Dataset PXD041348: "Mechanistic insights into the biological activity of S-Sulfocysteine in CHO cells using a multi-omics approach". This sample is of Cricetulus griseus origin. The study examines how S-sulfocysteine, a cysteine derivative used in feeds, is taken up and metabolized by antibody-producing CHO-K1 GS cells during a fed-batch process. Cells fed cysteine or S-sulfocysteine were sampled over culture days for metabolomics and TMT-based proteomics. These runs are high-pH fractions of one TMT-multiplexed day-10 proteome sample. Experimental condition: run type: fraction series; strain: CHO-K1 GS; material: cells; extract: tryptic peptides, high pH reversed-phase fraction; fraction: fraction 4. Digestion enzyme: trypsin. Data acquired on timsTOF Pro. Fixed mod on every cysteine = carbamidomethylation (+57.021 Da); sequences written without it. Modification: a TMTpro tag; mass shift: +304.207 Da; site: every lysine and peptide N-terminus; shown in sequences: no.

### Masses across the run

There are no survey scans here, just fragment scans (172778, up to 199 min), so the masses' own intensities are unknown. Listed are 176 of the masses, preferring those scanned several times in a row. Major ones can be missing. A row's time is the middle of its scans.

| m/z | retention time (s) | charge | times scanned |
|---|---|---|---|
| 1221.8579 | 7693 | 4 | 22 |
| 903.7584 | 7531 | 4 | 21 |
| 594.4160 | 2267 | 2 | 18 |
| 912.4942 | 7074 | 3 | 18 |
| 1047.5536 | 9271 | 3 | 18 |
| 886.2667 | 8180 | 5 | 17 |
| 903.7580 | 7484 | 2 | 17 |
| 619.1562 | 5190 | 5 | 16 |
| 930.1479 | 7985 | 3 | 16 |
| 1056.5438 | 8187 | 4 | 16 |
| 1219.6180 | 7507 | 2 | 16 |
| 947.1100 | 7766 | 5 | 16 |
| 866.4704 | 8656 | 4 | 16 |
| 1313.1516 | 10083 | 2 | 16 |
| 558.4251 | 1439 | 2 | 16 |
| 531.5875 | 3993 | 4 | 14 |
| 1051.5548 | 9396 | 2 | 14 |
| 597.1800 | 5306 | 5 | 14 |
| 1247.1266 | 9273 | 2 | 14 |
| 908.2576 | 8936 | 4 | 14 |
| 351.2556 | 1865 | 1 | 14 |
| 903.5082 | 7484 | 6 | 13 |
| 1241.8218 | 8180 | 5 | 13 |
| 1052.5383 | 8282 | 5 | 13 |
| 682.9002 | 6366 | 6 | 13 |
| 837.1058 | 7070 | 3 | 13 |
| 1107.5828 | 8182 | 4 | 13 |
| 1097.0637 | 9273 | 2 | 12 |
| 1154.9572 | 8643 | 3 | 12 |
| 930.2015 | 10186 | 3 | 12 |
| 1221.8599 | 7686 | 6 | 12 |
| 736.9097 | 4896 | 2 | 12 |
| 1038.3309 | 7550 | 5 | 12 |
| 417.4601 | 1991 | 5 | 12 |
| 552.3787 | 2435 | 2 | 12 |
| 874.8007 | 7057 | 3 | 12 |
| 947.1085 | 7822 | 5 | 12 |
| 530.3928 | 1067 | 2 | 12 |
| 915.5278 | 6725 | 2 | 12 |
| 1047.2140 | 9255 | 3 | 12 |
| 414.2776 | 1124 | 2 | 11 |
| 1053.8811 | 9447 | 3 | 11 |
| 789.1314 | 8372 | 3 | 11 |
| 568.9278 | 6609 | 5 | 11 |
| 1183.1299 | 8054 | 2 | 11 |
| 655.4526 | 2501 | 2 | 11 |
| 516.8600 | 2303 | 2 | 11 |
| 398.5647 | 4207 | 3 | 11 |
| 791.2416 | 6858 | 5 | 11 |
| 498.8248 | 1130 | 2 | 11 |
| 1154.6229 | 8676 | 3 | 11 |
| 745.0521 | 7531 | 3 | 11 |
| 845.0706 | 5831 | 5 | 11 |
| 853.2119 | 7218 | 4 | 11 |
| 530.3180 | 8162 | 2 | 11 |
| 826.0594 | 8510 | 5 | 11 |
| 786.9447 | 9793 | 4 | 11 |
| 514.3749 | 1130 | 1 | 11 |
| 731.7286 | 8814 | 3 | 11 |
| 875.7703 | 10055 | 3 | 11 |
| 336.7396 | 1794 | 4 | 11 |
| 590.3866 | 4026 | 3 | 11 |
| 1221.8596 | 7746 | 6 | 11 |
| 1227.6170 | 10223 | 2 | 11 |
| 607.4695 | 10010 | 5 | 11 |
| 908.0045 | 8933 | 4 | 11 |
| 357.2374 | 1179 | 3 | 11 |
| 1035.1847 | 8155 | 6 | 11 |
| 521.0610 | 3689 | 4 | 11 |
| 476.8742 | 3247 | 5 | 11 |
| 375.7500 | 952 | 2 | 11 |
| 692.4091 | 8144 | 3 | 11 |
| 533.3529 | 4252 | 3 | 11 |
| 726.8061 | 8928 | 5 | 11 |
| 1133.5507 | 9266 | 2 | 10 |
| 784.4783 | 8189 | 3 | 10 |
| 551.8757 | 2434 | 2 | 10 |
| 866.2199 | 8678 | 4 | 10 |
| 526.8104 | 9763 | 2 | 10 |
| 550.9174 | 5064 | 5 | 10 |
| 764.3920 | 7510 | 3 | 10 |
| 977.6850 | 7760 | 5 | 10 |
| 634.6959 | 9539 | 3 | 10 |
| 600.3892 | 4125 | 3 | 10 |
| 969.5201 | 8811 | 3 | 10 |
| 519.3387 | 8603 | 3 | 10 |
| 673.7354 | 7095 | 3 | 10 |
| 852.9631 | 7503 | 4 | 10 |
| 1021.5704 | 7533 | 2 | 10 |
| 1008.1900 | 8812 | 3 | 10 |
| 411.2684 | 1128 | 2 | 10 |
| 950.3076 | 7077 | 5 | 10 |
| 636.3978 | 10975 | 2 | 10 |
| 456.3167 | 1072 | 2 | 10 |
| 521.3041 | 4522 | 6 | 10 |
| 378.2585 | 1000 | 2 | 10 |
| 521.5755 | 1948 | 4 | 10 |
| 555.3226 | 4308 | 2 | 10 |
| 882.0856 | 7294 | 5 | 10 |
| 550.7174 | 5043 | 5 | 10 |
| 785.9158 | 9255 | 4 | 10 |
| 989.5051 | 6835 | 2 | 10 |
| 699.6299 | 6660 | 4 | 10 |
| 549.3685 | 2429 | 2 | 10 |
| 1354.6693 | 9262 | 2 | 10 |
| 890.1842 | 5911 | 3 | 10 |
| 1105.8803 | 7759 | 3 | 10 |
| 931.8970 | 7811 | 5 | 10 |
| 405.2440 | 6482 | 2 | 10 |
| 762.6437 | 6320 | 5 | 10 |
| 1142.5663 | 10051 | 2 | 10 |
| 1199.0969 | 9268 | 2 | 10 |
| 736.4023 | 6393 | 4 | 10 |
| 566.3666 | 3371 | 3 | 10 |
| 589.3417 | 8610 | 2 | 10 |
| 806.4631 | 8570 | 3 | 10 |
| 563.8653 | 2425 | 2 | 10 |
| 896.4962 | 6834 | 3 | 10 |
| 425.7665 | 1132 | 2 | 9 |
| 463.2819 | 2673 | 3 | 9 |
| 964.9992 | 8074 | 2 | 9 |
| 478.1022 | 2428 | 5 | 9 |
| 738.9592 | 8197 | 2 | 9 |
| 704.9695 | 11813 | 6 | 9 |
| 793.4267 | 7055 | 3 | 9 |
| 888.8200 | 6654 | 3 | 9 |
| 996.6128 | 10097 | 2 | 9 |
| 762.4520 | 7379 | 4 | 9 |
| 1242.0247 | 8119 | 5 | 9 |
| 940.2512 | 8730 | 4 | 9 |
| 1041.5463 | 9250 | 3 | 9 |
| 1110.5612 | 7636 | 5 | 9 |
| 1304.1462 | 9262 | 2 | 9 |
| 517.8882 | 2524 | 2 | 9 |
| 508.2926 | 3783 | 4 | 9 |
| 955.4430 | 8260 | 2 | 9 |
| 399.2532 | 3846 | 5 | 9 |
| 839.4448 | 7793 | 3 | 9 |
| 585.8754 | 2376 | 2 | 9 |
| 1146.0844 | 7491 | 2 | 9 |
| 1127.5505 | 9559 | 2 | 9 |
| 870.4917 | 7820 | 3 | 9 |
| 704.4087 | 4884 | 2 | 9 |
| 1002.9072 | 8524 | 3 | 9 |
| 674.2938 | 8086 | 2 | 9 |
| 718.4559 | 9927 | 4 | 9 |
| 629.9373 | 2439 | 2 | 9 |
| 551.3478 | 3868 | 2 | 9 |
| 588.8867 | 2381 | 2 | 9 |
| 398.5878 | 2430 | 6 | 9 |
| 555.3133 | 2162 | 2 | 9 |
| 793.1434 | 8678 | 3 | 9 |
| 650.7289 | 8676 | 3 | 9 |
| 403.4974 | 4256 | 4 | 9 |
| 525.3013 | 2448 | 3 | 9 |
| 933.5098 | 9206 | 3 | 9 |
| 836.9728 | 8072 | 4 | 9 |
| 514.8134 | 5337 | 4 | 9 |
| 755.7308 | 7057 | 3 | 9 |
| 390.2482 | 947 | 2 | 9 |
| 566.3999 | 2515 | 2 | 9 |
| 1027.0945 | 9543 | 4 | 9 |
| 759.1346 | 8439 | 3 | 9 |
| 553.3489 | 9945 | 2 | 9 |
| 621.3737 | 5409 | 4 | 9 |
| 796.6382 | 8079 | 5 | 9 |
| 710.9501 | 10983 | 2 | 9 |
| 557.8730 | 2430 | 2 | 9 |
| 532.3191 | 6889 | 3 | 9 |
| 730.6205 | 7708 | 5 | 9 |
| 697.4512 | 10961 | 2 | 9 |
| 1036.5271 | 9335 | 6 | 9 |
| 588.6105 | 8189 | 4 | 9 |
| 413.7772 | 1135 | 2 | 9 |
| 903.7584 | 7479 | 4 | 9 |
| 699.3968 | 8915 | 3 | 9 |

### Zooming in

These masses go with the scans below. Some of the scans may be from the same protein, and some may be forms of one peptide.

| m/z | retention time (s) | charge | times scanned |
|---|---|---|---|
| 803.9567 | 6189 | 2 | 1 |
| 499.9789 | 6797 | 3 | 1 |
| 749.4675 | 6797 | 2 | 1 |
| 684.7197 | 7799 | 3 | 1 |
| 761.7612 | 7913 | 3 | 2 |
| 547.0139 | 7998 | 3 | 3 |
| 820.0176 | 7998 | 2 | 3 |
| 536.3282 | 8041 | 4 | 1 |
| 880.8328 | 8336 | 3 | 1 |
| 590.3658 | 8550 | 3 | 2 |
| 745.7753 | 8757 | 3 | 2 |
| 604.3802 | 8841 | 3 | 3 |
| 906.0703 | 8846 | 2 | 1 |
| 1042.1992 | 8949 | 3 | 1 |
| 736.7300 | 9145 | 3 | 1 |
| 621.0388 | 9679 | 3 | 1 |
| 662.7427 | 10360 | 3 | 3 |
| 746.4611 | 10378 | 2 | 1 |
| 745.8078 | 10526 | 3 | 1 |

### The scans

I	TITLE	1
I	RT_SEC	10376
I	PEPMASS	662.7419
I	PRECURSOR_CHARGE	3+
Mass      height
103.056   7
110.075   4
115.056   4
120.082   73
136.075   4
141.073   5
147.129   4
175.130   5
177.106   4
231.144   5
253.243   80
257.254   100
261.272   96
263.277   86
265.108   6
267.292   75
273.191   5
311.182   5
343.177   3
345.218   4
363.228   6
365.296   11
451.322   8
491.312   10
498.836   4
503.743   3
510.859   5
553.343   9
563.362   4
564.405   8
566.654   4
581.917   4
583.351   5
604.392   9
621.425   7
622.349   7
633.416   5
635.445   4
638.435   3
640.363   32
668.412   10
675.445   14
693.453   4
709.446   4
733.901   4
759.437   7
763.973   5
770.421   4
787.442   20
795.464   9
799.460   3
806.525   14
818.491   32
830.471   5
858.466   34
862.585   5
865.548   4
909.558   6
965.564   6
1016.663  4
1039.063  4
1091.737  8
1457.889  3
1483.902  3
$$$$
Peaks accounted for: 451.322 is y1 +K, 564.405 is y2 +L, 621.425 is y3 +G, 491.312 is b2 +SV, 604.392 is b3 +L, 818.491 is b5 +VD, 965.564 is b6 +F, 120.082 is immonium F
Likeliest peptide: SVLVDFLISSGLK [near certain]
Protein: Inositol-3-phosphate synthase 1 (Isyna1, A0A061IMX3)

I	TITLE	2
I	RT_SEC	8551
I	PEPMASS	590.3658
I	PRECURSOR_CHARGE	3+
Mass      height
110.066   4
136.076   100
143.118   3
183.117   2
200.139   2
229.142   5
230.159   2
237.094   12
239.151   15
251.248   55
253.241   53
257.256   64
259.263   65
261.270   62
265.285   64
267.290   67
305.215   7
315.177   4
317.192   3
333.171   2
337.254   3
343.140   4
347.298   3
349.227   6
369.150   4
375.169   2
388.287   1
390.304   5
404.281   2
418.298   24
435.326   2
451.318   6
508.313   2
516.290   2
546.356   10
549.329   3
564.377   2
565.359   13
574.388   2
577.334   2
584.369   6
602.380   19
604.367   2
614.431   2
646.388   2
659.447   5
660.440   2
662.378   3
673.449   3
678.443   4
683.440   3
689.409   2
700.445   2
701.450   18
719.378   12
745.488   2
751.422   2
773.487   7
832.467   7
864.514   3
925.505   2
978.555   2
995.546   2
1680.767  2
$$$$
Peaks accounted for: 451.318 is y1 +K, 565.359 is y2 +N, 678.443 is y3 +I, 418.298 is b1 +L, 602.380 is b3 +PS, 701.450 is b4 +V, 864.514 is b5 +Y, 978.555 is b6 +N, 683.440 is b4-H2O, 390.304 is a1, 574.388 is a3, 136.076 is immonium Y, 305.215 is whole tag
Likeliest peptide: LPSVYNLINK [near certain]
Protein: Adenosine 3'-phospho 5'-phosphosulfate transporter 2 (Slc35b3, A0A8C2QJ77)

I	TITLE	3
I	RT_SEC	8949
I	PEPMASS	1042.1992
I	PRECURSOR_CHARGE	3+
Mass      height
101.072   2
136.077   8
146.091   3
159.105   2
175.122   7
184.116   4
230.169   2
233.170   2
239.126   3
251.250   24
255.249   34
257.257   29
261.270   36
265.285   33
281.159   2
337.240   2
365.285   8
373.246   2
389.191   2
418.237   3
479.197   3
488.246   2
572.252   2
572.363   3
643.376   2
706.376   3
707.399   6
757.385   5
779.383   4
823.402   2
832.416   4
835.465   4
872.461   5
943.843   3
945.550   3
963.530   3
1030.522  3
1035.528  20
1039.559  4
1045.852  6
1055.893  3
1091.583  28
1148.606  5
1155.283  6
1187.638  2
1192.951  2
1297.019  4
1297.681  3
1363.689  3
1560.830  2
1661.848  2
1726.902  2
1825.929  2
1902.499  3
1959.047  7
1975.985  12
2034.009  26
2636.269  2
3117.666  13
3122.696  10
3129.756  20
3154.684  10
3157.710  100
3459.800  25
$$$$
Peaks accounted for: 175.122 is y1 +R, 643.376 is y6, 872.461 is y8 +DN, 1035.528 is y9 +Y, 1148.606 is y10 +I, 1363.689 is y12 +NT, 832.416 is y15++ +NSV, 2034.009 is y18 +PLC, 707.399 is b4, 835.465 is b5 +Q, 963.530 is b6 +Q, 1091.583 is b7 +Q, 823.402 is y15-H2O++, 572.252 is internal PLCNS, 101.072 is immonium Q, 136.077 is immonium Y
Likeliest peptide: MTGLQQQPLCNSVNTIYDNAVQGLR [very likely]
Protein: Leucine-rich repeat-containing protein 59 (H671_7g18386, A0A061I360)

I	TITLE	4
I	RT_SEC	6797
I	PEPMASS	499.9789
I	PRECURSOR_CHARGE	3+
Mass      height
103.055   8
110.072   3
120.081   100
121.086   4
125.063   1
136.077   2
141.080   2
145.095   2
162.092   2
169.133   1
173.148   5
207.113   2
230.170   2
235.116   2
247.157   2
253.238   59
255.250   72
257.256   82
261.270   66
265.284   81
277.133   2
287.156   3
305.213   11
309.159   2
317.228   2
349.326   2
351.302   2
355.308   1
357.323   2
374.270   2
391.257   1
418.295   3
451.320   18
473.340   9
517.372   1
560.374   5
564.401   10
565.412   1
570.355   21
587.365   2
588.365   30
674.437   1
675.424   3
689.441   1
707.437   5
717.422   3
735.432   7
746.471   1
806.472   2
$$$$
Peaks accounted for: 451.320 is y1 +K, 564.401 is y2 +L, 588.365 is b3 +PVS, 735.432 is b4 +F, 806.472 is b5 +A, 746.471 is y4-NH3, 570.355 is b3-H2O, 717.422 is b4-H2O, 374.270 is a1, 473.340 is a2, 560.374 is a3, 707.437 is a4, 120.081 is immonium F, 305.213 is whole tag, 121.086 is immonium F isotope
Likeliest peptide: PVSFAQLK [near certain]
Protein: Leucine-rich repeat-containing protein 59 (H671_7g18386, A0A061I360)

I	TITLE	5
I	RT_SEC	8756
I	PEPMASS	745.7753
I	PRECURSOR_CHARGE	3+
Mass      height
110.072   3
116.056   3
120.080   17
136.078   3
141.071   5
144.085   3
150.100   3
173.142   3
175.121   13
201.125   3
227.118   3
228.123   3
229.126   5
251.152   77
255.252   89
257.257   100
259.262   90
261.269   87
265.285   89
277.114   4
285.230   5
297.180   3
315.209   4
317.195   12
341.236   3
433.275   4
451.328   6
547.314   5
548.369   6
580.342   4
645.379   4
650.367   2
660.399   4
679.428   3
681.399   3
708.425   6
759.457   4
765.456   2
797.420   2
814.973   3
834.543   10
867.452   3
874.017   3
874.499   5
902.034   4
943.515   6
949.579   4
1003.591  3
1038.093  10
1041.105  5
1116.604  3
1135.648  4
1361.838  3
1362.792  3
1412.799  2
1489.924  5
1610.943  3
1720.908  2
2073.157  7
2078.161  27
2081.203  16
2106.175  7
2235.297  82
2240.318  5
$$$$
Peaks accounted for: 175.121 is y1 +R, 834.543 is y5, 949.579 is y6 +D, 1135.648 is y7 +W, 1361.838 is y9 +LL, 902.034 is y14++, 433.275 is b1 +Q, 547.314 is b3 +GG, 660.399 is b4 +L, 759.457 is b5 +V, 874.499 is b6 +D
Likeliest peptide: QGGLVDLLWDGGLKR [very likely]
Protein: Glycerol-3-phosphate acyltransferase 4 (Gpat4, G3HHI4)

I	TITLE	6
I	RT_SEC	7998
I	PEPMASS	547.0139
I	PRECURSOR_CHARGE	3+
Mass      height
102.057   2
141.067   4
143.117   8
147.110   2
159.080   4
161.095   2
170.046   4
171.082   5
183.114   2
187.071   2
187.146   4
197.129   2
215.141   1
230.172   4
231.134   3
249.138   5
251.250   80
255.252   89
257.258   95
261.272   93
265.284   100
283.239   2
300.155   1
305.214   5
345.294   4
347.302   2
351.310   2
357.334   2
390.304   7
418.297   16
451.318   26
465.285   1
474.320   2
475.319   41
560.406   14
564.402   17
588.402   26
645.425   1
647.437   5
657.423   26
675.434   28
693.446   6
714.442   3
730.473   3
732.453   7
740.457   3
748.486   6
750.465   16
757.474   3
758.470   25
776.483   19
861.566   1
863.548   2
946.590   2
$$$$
Peaks accounted for: 451.318 is y1 +K, 564.402 is y2 +L, 693.446 is y3 +E, 750.465 is y4 +G, 863.548 is y5 +L, 418.297 is b1 +L, 475.319 is b2 +G, 588.402 is b3 +L, 675.434 is b4 +S, 776.483 is b5 +T, 946.590 is b7 +LG, 732.453 is y4-H2O, 657.423 is b4-H2O, 758.470 is b5-H2O, 390.304 is a1, 560.406 is a3, 647.437 is a4, 748.486 is a5, 300.155 is internal LGE, 305.214 is whole tag
Likeliest peptide: LGLSTLGELK [near certain]
Protein: Uncharacterized protein C20orf135-like (I79_009897, G3HH02)

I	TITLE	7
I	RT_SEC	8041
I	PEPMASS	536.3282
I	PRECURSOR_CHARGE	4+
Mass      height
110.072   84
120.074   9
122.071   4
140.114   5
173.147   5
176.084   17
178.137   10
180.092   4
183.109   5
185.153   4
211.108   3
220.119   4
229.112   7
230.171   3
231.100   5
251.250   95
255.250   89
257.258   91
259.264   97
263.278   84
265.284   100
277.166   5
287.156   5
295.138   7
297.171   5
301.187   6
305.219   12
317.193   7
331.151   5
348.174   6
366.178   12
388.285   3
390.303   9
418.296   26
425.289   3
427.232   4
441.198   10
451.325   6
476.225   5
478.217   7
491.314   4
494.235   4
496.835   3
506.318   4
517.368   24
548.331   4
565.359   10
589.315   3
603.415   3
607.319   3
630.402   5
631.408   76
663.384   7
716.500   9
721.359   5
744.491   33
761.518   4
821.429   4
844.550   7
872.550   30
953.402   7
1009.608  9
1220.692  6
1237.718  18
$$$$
Peaks accounted for: 565.359 is y2 +NK, 418.296 is b1 +L, 517.368 is b2 +V, 631.408 is b3 +N, 744.491 is b4 +L, 872.550 is b5 +Q, 1009.608 is b6 +H, 1237.718 is b8 +LD, 548.331 is y2-NH3, 1220.692 is b8-NH3, 390.303 is a1, 603.415 is a3, 716.500 is a4, 844.550 is a5, 366.178 is internal HLD, 494.235 is internal QHLD, 110.072 is immonium H
Likeliest peptide: LVNLQHLDLLNNK [near certain]
Protein: Leucine-rich repeat-containing protein 59 (H671_7g18386, A0A061I360)

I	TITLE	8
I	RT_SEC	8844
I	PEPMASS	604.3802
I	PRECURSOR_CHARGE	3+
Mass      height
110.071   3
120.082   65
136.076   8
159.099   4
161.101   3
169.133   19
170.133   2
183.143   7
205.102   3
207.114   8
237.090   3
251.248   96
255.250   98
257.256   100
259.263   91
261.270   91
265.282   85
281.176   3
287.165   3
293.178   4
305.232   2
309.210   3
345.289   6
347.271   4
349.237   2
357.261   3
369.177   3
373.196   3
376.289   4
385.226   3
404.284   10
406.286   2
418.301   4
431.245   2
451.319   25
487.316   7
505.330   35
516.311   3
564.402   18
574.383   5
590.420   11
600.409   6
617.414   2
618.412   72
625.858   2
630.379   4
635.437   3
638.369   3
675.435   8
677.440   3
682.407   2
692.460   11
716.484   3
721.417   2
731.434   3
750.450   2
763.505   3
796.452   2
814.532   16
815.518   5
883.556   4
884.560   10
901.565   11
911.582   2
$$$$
Compared with scan 4, the neutral mass is about 313.20 Da heavier. The peaks in common include scan 4's y1 and y2. Shifted by that mass: that scan's b3 to 901.565 (b6 here).
Peaks accounted for: 451.319 is y1 +K, 564.402 is y2 +L, 692.460 is y3 +Q, 404.284 is b1 +V, 505.330 is b2 +T, 618.412 is b3 +L, 814.532 is b5 +PV, 901.565 is b6 +S, 675.435 is y3-NH3, 487.316 is b2-H2O, 883.556 is b6-H2O, 376.289 is a1, 590.420 is a3, 120.082 is immonium F
Likeliest peptide: VTLPVSFAQLK [near certain]
Protein: Leucine-rich repeat-containing protein 59 (H671_7g18386, A0A061I360)

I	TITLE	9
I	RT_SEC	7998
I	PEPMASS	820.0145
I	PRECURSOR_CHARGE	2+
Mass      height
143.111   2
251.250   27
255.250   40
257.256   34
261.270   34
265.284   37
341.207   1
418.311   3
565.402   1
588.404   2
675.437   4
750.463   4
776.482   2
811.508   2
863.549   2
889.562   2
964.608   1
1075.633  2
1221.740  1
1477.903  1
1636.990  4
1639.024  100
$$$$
Same neutral mass as scan 6, at another charge and at about the same time. Recurring here: scan 6's b3, b4, b5, y4 and y5.
Peaks accounted for: 750.463 is y4, 863.549 is y5 +L, 964.608 is y6 +T, 1221.740 is y9 +GLS, 588.404 is b3 +LGL, 675.437 is b4 +S, 776.482 is b5 +T, 889.562 is b6 +L, 1075.633 is b8 +GE, 811.508 is prec-NH3++, 1639.024 is prec
Likeliest peptide: LGLSTLGELK [very likely]
Protein: Uncharacterized protein C20orf135-like (I79_009897, G3HH02)

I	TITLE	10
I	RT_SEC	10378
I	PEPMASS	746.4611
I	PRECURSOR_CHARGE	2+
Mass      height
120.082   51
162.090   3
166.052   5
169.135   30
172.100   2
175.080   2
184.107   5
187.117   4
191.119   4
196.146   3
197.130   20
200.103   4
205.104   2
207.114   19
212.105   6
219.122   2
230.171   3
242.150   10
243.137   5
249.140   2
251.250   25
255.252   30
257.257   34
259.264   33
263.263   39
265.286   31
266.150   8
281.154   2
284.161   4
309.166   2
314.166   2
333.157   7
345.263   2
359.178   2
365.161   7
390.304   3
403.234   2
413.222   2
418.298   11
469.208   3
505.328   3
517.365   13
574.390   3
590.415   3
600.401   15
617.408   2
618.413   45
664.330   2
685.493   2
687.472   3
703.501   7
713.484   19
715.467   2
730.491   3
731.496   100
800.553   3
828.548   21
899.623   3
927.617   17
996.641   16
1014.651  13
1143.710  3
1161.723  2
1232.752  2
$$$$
Peaks accounted for: 418.298 is b1 +L, 517.365 is b2 +V, 618.413 is b3 +T, 731.496 is b4 +L, 828.548 is b5 +P, 927.617 is b6 +V, 1014.651 is b7 +S, 1161.723 is b8 +F, 1232.752 is b9 +A, 242.150 is y2-H2O, 600.401 is b3-H2O, 713.484 is b4-H2O, 996.641 is b7-H2O, 1143.710 is b8-H2O, 390.304 is a1, 590.415 is a3, 703.501 is a4, 800.553 is a5, 899.623 is a6, 169.135 is internal PV-CO, 197.130 is internal PV, 200.103 is internal AQ, 266.150 is internal PVS-H2O, 284.161 is internal PVS, 120.082 is immonium F
Likeliest peptide: LVTLPVSFAQL [near certain]
Protein: Leucine-rich repeat-containing protein 59 (H671_7g18386, A0A061I360)

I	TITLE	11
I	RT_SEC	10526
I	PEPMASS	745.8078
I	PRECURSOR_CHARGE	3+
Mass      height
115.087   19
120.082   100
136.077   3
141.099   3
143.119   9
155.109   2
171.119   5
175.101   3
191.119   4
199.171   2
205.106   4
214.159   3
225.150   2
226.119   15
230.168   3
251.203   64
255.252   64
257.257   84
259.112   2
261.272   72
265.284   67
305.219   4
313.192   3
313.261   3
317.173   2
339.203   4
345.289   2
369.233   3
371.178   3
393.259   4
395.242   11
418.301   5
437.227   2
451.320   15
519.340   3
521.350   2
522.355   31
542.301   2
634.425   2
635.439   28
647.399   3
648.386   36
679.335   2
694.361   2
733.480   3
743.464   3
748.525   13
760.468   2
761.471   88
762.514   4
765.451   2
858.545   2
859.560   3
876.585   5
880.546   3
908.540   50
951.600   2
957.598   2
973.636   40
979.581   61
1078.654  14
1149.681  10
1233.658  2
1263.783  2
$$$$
Peaks accounted for: 451.320 is y1 +K, 522.355 is y2 +A, 635.439 is y3 +L, 748.525 is y4 +L, 876.585 is y5 +Q, 973.636 is y6 +P, 418.301 is b1 +I, 519.340 is b2 +T, 648.386 is b3 +E, 761.471 is b4 +L, 908.540 is b5 +F, 979.581 is b6 +A, 1078.654 is b7 +V, 1149.681 is b8 +A, 859.560 is y5-NH3, 743.464 is b4-H2O, 733.480 is a4, 880.546 is a5, 226.119 is internal PQ, 339.203 is internal LPQ, 120.082 is immonium F
Likeliest peptide: ITELFAVALPQLLAK [near certain]
Protein: Cohesin subunit SA (Stag2, A0A8C2LM79)

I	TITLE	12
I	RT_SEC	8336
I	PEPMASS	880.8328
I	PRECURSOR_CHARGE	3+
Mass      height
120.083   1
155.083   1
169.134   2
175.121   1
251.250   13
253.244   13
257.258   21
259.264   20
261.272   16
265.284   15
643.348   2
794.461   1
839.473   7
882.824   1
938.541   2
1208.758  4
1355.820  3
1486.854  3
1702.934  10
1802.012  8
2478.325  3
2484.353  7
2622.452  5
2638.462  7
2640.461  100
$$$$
Peaks accounted for: 175.121 is y1 +R, 643.348 is y7, 839.473 is y9 +PV, 938.541 is y10 +V, 1208.758 is b6, 1355.820 is b7 +F, 1486.854 is b8 +M, 794.461 is b9++ +T, 1702.934 is b10 +D, 1802.012 is b11 +V, 2640.461 is prec, 120.083 is immonium F
Likeliest peptide: KGVLSDFMTDVPVGPGVASR [very likely]
Protein: Uncharacterized protein C20orf135-like (I79_009897, G3HH02)

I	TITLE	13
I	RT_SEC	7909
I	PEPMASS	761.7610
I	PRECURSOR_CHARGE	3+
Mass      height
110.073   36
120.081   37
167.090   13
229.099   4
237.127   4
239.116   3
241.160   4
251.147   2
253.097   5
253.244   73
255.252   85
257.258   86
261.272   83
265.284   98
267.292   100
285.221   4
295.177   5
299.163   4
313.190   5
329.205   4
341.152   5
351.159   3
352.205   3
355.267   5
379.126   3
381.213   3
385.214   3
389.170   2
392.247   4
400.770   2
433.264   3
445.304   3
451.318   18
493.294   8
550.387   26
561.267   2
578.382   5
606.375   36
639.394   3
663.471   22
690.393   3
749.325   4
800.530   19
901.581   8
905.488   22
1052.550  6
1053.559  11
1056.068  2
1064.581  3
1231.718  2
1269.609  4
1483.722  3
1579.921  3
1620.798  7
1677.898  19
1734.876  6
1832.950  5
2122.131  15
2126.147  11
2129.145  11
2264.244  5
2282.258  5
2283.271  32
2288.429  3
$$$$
Peaks accounted for: 451.318 is y1 +K, 550.387 is y2 +V, 663.471 is y3 +L, 800.530 is y4 +H, 400.770 is y4++, 901.581 is y5 +T, 1231.718 is y8 +CGL, 1677.898 is y12, 392.247 is b1 +S, 493.294 is b2 +T, 606.375 is b3 +L, 905.488 is b6 +PSD, 1052.550 is b7 +F, 1269.609 is b9 +CG, 1483.722 is b11 +LT, 1620.798 is b12 +H, 1832.950 is b14 +LV, 578.382 is a3, 2283.271 is prec, 110.073 is immonium H, 120.081 is immonium F
Likeliest peptide: STLPSDFCGLTHLVK [near certain]
Protein: Leucine-rich repeat-containing protein 59 (H671_7g18386, A0A061I360)

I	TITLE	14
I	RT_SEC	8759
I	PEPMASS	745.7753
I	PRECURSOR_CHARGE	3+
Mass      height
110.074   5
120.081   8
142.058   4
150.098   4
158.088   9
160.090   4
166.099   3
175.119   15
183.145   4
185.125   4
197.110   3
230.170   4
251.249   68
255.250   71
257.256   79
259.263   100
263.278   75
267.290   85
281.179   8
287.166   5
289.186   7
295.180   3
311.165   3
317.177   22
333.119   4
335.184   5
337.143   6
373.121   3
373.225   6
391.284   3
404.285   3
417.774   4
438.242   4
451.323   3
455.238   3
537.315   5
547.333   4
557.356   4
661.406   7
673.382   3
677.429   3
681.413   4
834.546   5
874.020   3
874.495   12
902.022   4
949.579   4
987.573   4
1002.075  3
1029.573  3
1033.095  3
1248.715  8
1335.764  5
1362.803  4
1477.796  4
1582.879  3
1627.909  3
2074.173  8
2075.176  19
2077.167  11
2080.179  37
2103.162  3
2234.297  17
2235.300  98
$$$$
Same precursor as scan 5 and at about the same time. The peaks in common include that scan's b6, y1, y5, y6 and y14++.
Peaks accounted for: 175.119 is y1 +R, 834.546 is y5, 417.774 is y5++, 949.579 is y6 +D, 1248.715 is y8 +LW, 681.413 is y9++ +L, 902.022 is y14++, 874.495 is b6, 987.573 is b7 +L, 2235.300 is prec
Likeliest peptide: QGGLVDLLWDGGLKR [very likely]
Protein: Glycerol-3-phosphate acyltransferase 4 (Gpat4, G3HHI4)

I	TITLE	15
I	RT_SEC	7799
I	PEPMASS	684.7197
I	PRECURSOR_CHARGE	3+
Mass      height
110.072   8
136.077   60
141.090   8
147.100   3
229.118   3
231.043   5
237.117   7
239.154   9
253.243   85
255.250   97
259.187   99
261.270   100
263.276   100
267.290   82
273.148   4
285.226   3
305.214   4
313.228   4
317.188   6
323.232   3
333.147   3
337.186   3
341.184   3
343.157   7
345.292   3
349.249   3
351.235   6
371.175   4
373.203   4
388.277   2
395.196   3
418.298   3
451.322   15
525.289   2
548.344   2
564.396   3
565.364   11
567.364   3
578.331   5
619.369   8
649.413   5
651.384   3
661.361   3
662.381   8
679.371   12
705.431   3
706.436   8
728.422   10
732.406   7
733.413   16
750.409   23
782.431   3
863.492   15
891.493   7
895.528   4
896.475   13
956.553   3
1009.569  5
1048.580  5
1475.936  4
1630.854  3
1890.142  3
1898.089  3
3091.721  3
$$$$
Peaks accounted for: 451.322 is y1 +K, 565.364 is y2 +N, 728.422 is y3 +Y, 891.493 is y4 +Y, 578.331 is b2 +CL, 679.371 is b3 +T, 750.409 is b4 +A, 863.492 is b5 +L, 1048.580 is b7 +QG, 548.344 is y2-NH3, 661.361 is b3-H2O, 732.406 is b4-H2O, 651.384 is a3, 136.077 is immonium Y, 305.214 is whole tag
Likeliest peptide: CLTALQGLYYNK [near certain]
Protein: Cohesin subunit SA (Stag2, A0A8C2LM79)

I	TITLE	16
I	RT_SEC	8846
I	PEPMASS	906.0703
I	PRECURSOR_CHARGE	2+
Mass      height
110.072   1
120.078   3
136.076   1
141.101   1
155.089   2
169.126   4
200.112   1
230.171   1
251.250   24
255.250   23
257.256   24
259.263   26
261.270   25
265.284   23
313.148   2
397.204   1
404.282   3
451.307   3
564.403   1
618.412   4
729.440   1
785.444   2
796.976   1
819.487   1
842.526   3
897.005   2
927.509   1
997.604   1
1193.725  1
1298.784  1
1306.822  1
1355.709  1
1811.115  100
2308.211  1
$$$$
The same neutral mass as scan 8, in a different charge state and at about the same time. Recurring here: scan 8's b1, b3 and y2.
Peaks accounted for: 564.403 is y2 +LK, 997.604 is y6, 1193.725 is y8 +PV, 1306.822 is y9 +L, 404.282 is b1 +V, 618.412 is b3 +TL, 120.078 is immonium F
Likeliest peptide: VTLPVSFAQLK [likely]
Protein: Leucine-rich repeat-containing protein 59 (H671_7g18386, A0A061I360), if the peptide is right

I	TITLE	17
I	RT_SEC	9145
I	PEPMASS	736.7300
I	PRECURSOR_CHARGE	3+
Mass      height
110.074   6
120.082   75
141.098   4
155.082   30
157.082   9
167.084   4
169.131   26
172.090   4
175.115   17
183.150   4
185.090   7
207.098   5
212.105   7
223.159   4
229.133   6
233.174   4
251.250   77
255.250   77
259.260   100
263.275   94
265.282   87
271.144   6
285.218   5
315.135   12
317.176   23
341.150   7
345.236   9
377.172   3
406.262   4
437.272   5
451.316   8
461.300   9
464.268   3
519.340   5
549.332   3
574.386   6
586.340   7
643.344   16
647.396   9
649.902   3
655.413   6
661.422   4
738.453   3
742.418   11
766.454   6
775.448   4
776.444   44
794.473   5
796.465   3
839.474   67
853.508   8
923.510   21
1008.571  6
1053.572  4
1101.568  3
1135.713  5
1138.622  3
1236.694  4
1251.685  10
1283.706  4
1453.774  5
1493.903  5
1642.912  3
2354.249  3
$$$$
Compared with scan 12, the neutral mass is about 432.31 Da lighter. Recurring here: scan 12's y7 and y9. Shifted by that mass: scan 12's b6 to 776.444 (b5 here), b7 to 923.510 (b6 here).
Peaks accounted for: 586.340 is y6, 643.344 is y7 +G, 742.418 is y8 +V, 839.474 is y9 +P, 1053.572 is y11 +DV, 461.300 is b2 +GV, 574.386 is b3 +L, 661.422 is b4 +S, 776.444 is b5 +D, 923.510 is b6 +F, 120.082 is immonium F
Likeliest peptide: GVLSDFMTDVPVGPGVASR [near certain]
Protein: Uncharacterized protein C20orf135-like (I79_009897, G3HH02)

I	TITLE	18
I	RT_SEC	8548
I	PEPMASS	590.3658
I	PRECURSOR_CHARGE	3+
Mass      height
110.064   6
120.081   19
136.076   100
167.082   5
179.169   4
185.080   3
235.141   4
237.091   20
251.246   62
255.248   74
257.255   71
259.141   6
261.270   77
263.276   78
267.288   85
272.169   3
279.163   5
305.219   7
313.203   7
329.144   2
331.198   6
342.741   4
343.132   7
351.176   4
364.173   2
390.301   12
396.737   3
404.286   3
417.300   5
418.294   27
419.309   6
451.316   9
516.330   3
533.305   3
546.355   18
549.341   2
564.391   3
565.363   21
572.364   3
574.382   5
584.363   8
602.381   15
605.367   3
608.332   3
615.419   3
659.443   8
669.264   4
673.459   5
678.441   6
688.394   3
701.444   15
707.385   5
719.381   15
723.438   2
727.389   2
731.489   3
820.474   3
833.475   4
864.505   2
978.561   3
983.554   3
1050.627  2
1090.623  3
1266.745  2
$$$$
Same precursor as scan 2 and at about the same time. Shared peaks include that scan's b1, b3, b4, b5, b6, y1, y2 and y3.
Peaks accounted for: 451.316 is y1 +K, 565.363 is y2 +N, 678.441 is y3 +I, 418.294 is b1 +L, 602.381 is b3 +PS, 701.444 is b4 +V, 864.505 is b5 +Y, 978.561 is b6 +N, 390.301 is a1, 574.382 is a3, 136.076 is immonium Y
Likeliest peptide: LPSVYNLINK [near certain]
Protein: Adenosine 3'-phospho 5'-phosphosulfate transporter 2 (Slc35b3, A0A8C2QJ77)

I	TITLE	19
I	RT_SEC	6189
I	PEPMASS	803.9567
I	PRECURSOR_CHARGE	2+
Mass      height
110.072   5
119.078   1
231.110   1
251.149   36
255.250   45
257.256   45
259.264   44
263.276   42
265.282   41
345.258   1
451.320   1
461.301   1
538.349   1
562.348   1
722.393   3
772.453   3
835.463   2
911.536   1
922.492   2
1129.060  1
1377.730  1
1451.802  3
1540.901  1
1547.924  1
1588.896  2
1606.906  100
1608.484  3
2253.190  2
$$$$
Peaks accounted for: 451.320 is y1 +K, 538.349 is y2 +S, 772.453 is y4 +SF, 461.301 is b2 +GV, 562.348 is b3 +T, 835.463 is b5 +CL, 922.492 is b6 +S, 1606.906 is prec
Likeliest peptide: GVTCLSFSK [very likely]
Protein: WD40 repeat-containing protein SMU1 (SMU1, Q76B40)

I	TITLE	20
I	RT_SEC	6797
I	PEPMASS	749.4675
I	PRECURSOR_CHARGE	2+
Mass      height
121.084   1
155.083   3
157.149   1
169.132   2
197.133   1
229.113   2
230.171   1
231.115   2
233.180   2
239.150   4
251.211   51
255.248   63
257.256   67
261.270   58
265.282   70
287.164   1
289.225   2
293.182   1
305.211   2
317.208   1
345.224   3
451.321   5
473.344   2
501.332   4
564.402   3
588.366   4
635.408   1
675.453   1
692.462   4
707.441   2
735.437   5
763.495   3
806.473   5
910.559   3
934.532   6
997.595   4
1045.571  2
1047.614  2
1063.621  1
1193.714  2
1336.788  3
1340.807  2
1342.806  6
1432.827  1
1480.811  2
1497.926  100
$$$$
The same neutral mass as scan 4, at another charge and at about the same time. Recurring here: that scan's b3, b4, b5, y1 and y2.
Peaks accounted for: 451.321 is y1 +K, 564.402 is y2 +L, 692.462 is y3 +Q, 763.495 is y4 +A, 910.559 is y5 +F, 997.595 is y6 +S, 501.332 is b2 +PV, 588.366 is b3 +S, 735.437 is b4 +F, 806.473 is b5 +A, 934.532 is b6 +Q, 1047.614 is b7 +L, 473.344 is a2, 707.441 is a4, 1497.926 is prec, 305.211 is whole tag
Likeliest peptide: PVSFAQLK [very likely]
Protein: Leucine-rich repeat-containing protein 59 (H671_7g18386, A0A061I360)

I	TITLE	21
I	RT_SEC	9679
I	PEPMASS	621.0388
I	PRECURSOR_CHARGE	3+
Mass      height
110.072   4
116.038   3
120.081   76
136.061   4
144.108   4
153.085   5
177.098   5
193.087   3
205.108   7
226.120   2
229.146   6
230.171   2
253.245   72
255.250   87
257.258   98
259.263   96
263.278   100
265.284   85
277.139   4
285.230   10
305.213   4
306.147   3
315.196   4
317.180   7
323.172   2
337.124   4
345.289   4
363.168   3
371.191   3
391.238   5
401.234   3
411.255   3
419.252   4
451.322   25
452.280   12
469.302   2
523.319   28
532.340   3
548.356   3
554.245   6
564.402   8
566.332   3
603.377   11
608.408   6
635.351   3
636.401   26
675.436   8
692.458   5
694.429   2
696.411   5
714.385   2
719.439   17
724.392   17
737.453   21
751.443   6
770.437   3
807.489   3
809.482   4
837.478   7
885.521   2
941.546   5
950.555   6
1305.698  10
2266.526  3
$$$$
Peaks accounted for: 451.322 is y1 +K, 564.402 is y2 +L, 692.458 is y3 +Q, 807.489 is y4 +D, 452.280 is b1 +F, 523.319 is b2 +A, 636.401 is b3 +L, 737.453 is b4 +T, 941.546 is b6 +FG, 675.436 is y3-NH3, 696.411 is y10-H2O++, 719.439 is b4-H2O, 608.408 is a3, 306.147 is internal TFG, 120.081 is immonium F, 305.213 is whole tag
Likeliest peptide: FALTFGLDQLK [likely] / FALTFGLDQIK [long shot]
Protein: Cohesin subunit SA (Stag2, A0A8C2LM79)

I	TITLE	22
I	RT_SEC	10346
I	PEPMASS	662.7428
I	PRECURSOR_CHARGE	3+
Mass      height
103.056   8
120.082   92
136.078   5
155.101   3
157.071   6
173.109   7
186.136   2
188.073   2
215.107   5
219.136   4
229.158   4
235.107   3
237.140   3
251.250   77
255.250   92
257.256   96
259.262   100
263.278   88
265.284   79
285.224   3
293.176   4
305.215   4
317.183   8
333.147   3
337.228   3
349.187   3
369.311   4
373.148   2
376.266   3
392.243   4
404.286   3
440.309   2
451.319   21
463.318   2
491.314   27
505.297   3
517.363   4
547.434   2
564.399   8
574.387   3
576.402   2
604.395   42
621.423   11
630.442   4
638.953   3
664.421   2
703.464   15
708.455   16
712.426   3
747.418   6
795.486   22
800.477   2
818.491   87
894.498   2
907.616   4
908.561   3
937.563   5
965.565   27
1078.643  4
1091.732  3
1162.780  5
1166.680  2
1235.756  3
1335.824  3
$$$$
Same precursor as scan 1 and at about the same time. Recurring here: scan 1's b2, b3, b5, b6, y1, y2 and y3.
Peaks accounted for: 451.319 is y1 +K, 564.399 is y2 +L, 621.423 is y3 +G, 708.455 is y4 +S, 795.486 is y5 +S, 908.561 is y6 +I, 392.243 is b1 +S, 491.314 is b2 +V, 604.395 is b3 +L, 703.464 is b4 +V, 818.491 is b5 +D, 965.565 is b6 +F, 1078.643 is b7 +L, 800.477 is b5-H2O, 463.318 is a2, 576.402 is a3, 937.563 is a6, 120.082 is immonium F, 305.215 is whole tag
Likeliest peptide: SVLVDFLISSGLK [near certain]
Protein: Inositol-3-phosphate synthase 1 (Isyna1, A0A061IMX3)

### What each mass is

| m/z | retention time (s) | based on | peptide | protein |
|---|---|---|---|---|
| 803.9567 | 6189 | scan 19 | GVTCLSFSK | SMU1 |
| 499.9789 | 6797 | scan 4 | PVSFAQLK | Leucine-rich repeat-containing protein 59 (A0A061I360) |
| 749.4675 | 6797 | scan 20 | PVSFAQLK | Leucine-rich repeat-containing protein 59 (A0A061I360) |
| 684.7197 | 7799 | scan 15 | CLTALQGLYYNK | Stag2 |
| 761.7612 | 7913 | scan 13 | STLPSDFCGLTHLVK | Leucine-rich repeat-containing protein 59 (A0A061I360) |
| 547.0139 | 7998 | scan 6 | LGLSTLGELK | Uncharacterized protein C20orf135-like (G3HH02) |
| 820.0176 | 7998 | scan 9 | LGLSTLGELK | Uncharacterized protein C20orf135-like (G3HH02) |
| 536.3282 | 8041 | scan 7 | LVNLQHLDLLNNK | Leucine-rich repeat-containing protein 59 (A0A061I360) |
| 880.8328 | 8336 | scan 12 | KGVLSDFMTDVPVGPGVASR | Uncharacterized protein C20orf135-like (G3HH02) |
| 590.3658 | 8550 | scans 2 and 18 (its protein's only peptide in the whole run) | LPSVYNLINK | Slc35b3 (rests on one peptide) |
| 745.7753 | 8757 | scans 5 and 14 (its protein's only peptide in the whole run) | QGGLVDLLWDGGLKR | Gpat4 (rests on one peptide) |
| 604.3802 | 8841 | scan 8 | VTLPVSFAQLK | Leucine-rich repeat-containing protein 59 (A0A061I360) |
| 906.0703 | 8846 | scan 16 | VTLPVSFAQLK (uncertain) | Leucine-rich repeat-containing protein 59 (A0A061I360), if the peptide is right |
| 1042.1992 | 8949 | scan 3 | MTGLQQQPLCNSVNTIYDNAVQGLR | Leucine-rich repeat-containing protein 59 (A0A061I360) |
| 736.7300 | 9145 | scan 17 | GVLSDFMTDVPVGPGVASR | Uncharacterized protein C20orf135-like (G3HH02) |
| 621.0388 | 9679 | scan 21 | FALTFGLDQLK (I or L uncertain) | Stag2 |
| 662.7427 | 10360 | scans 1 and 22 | SVLVDFLISSGLK | Isyna1 |
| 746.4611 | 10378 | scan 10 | LVTLPVSFAQL | Leucine-rich repeat-containing protein 59 (A0A061I360) |
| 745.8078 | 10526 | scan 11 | ITELFAVALPQLLAK | Stag2 |

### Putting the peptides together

- Scans 3, 4, 7, 8, 10, 13 and 20: 6 peptides of Leucine-rich repeat-containing protein 59 (H671_7g18386, A0A061I360). These scans cover residues 138-152, 170-194 and 354-378 of its 393 residues. Scan 16 may belong here too.
- Scans 6, 9, 12 and 17: 3 peptides of Uncharacterized protein C20orf135-like (I79_009897, G3HH02). These scans cover residues 448-467 and 514-523 of its 718 residues.
- Scans 11, 15 and 21: 3 peptides of Cohesin subunit SA (Stag2, A0A8C2LM79). These scans cover residues 347-358, 563-577 and 955-965 of its 1268 residues.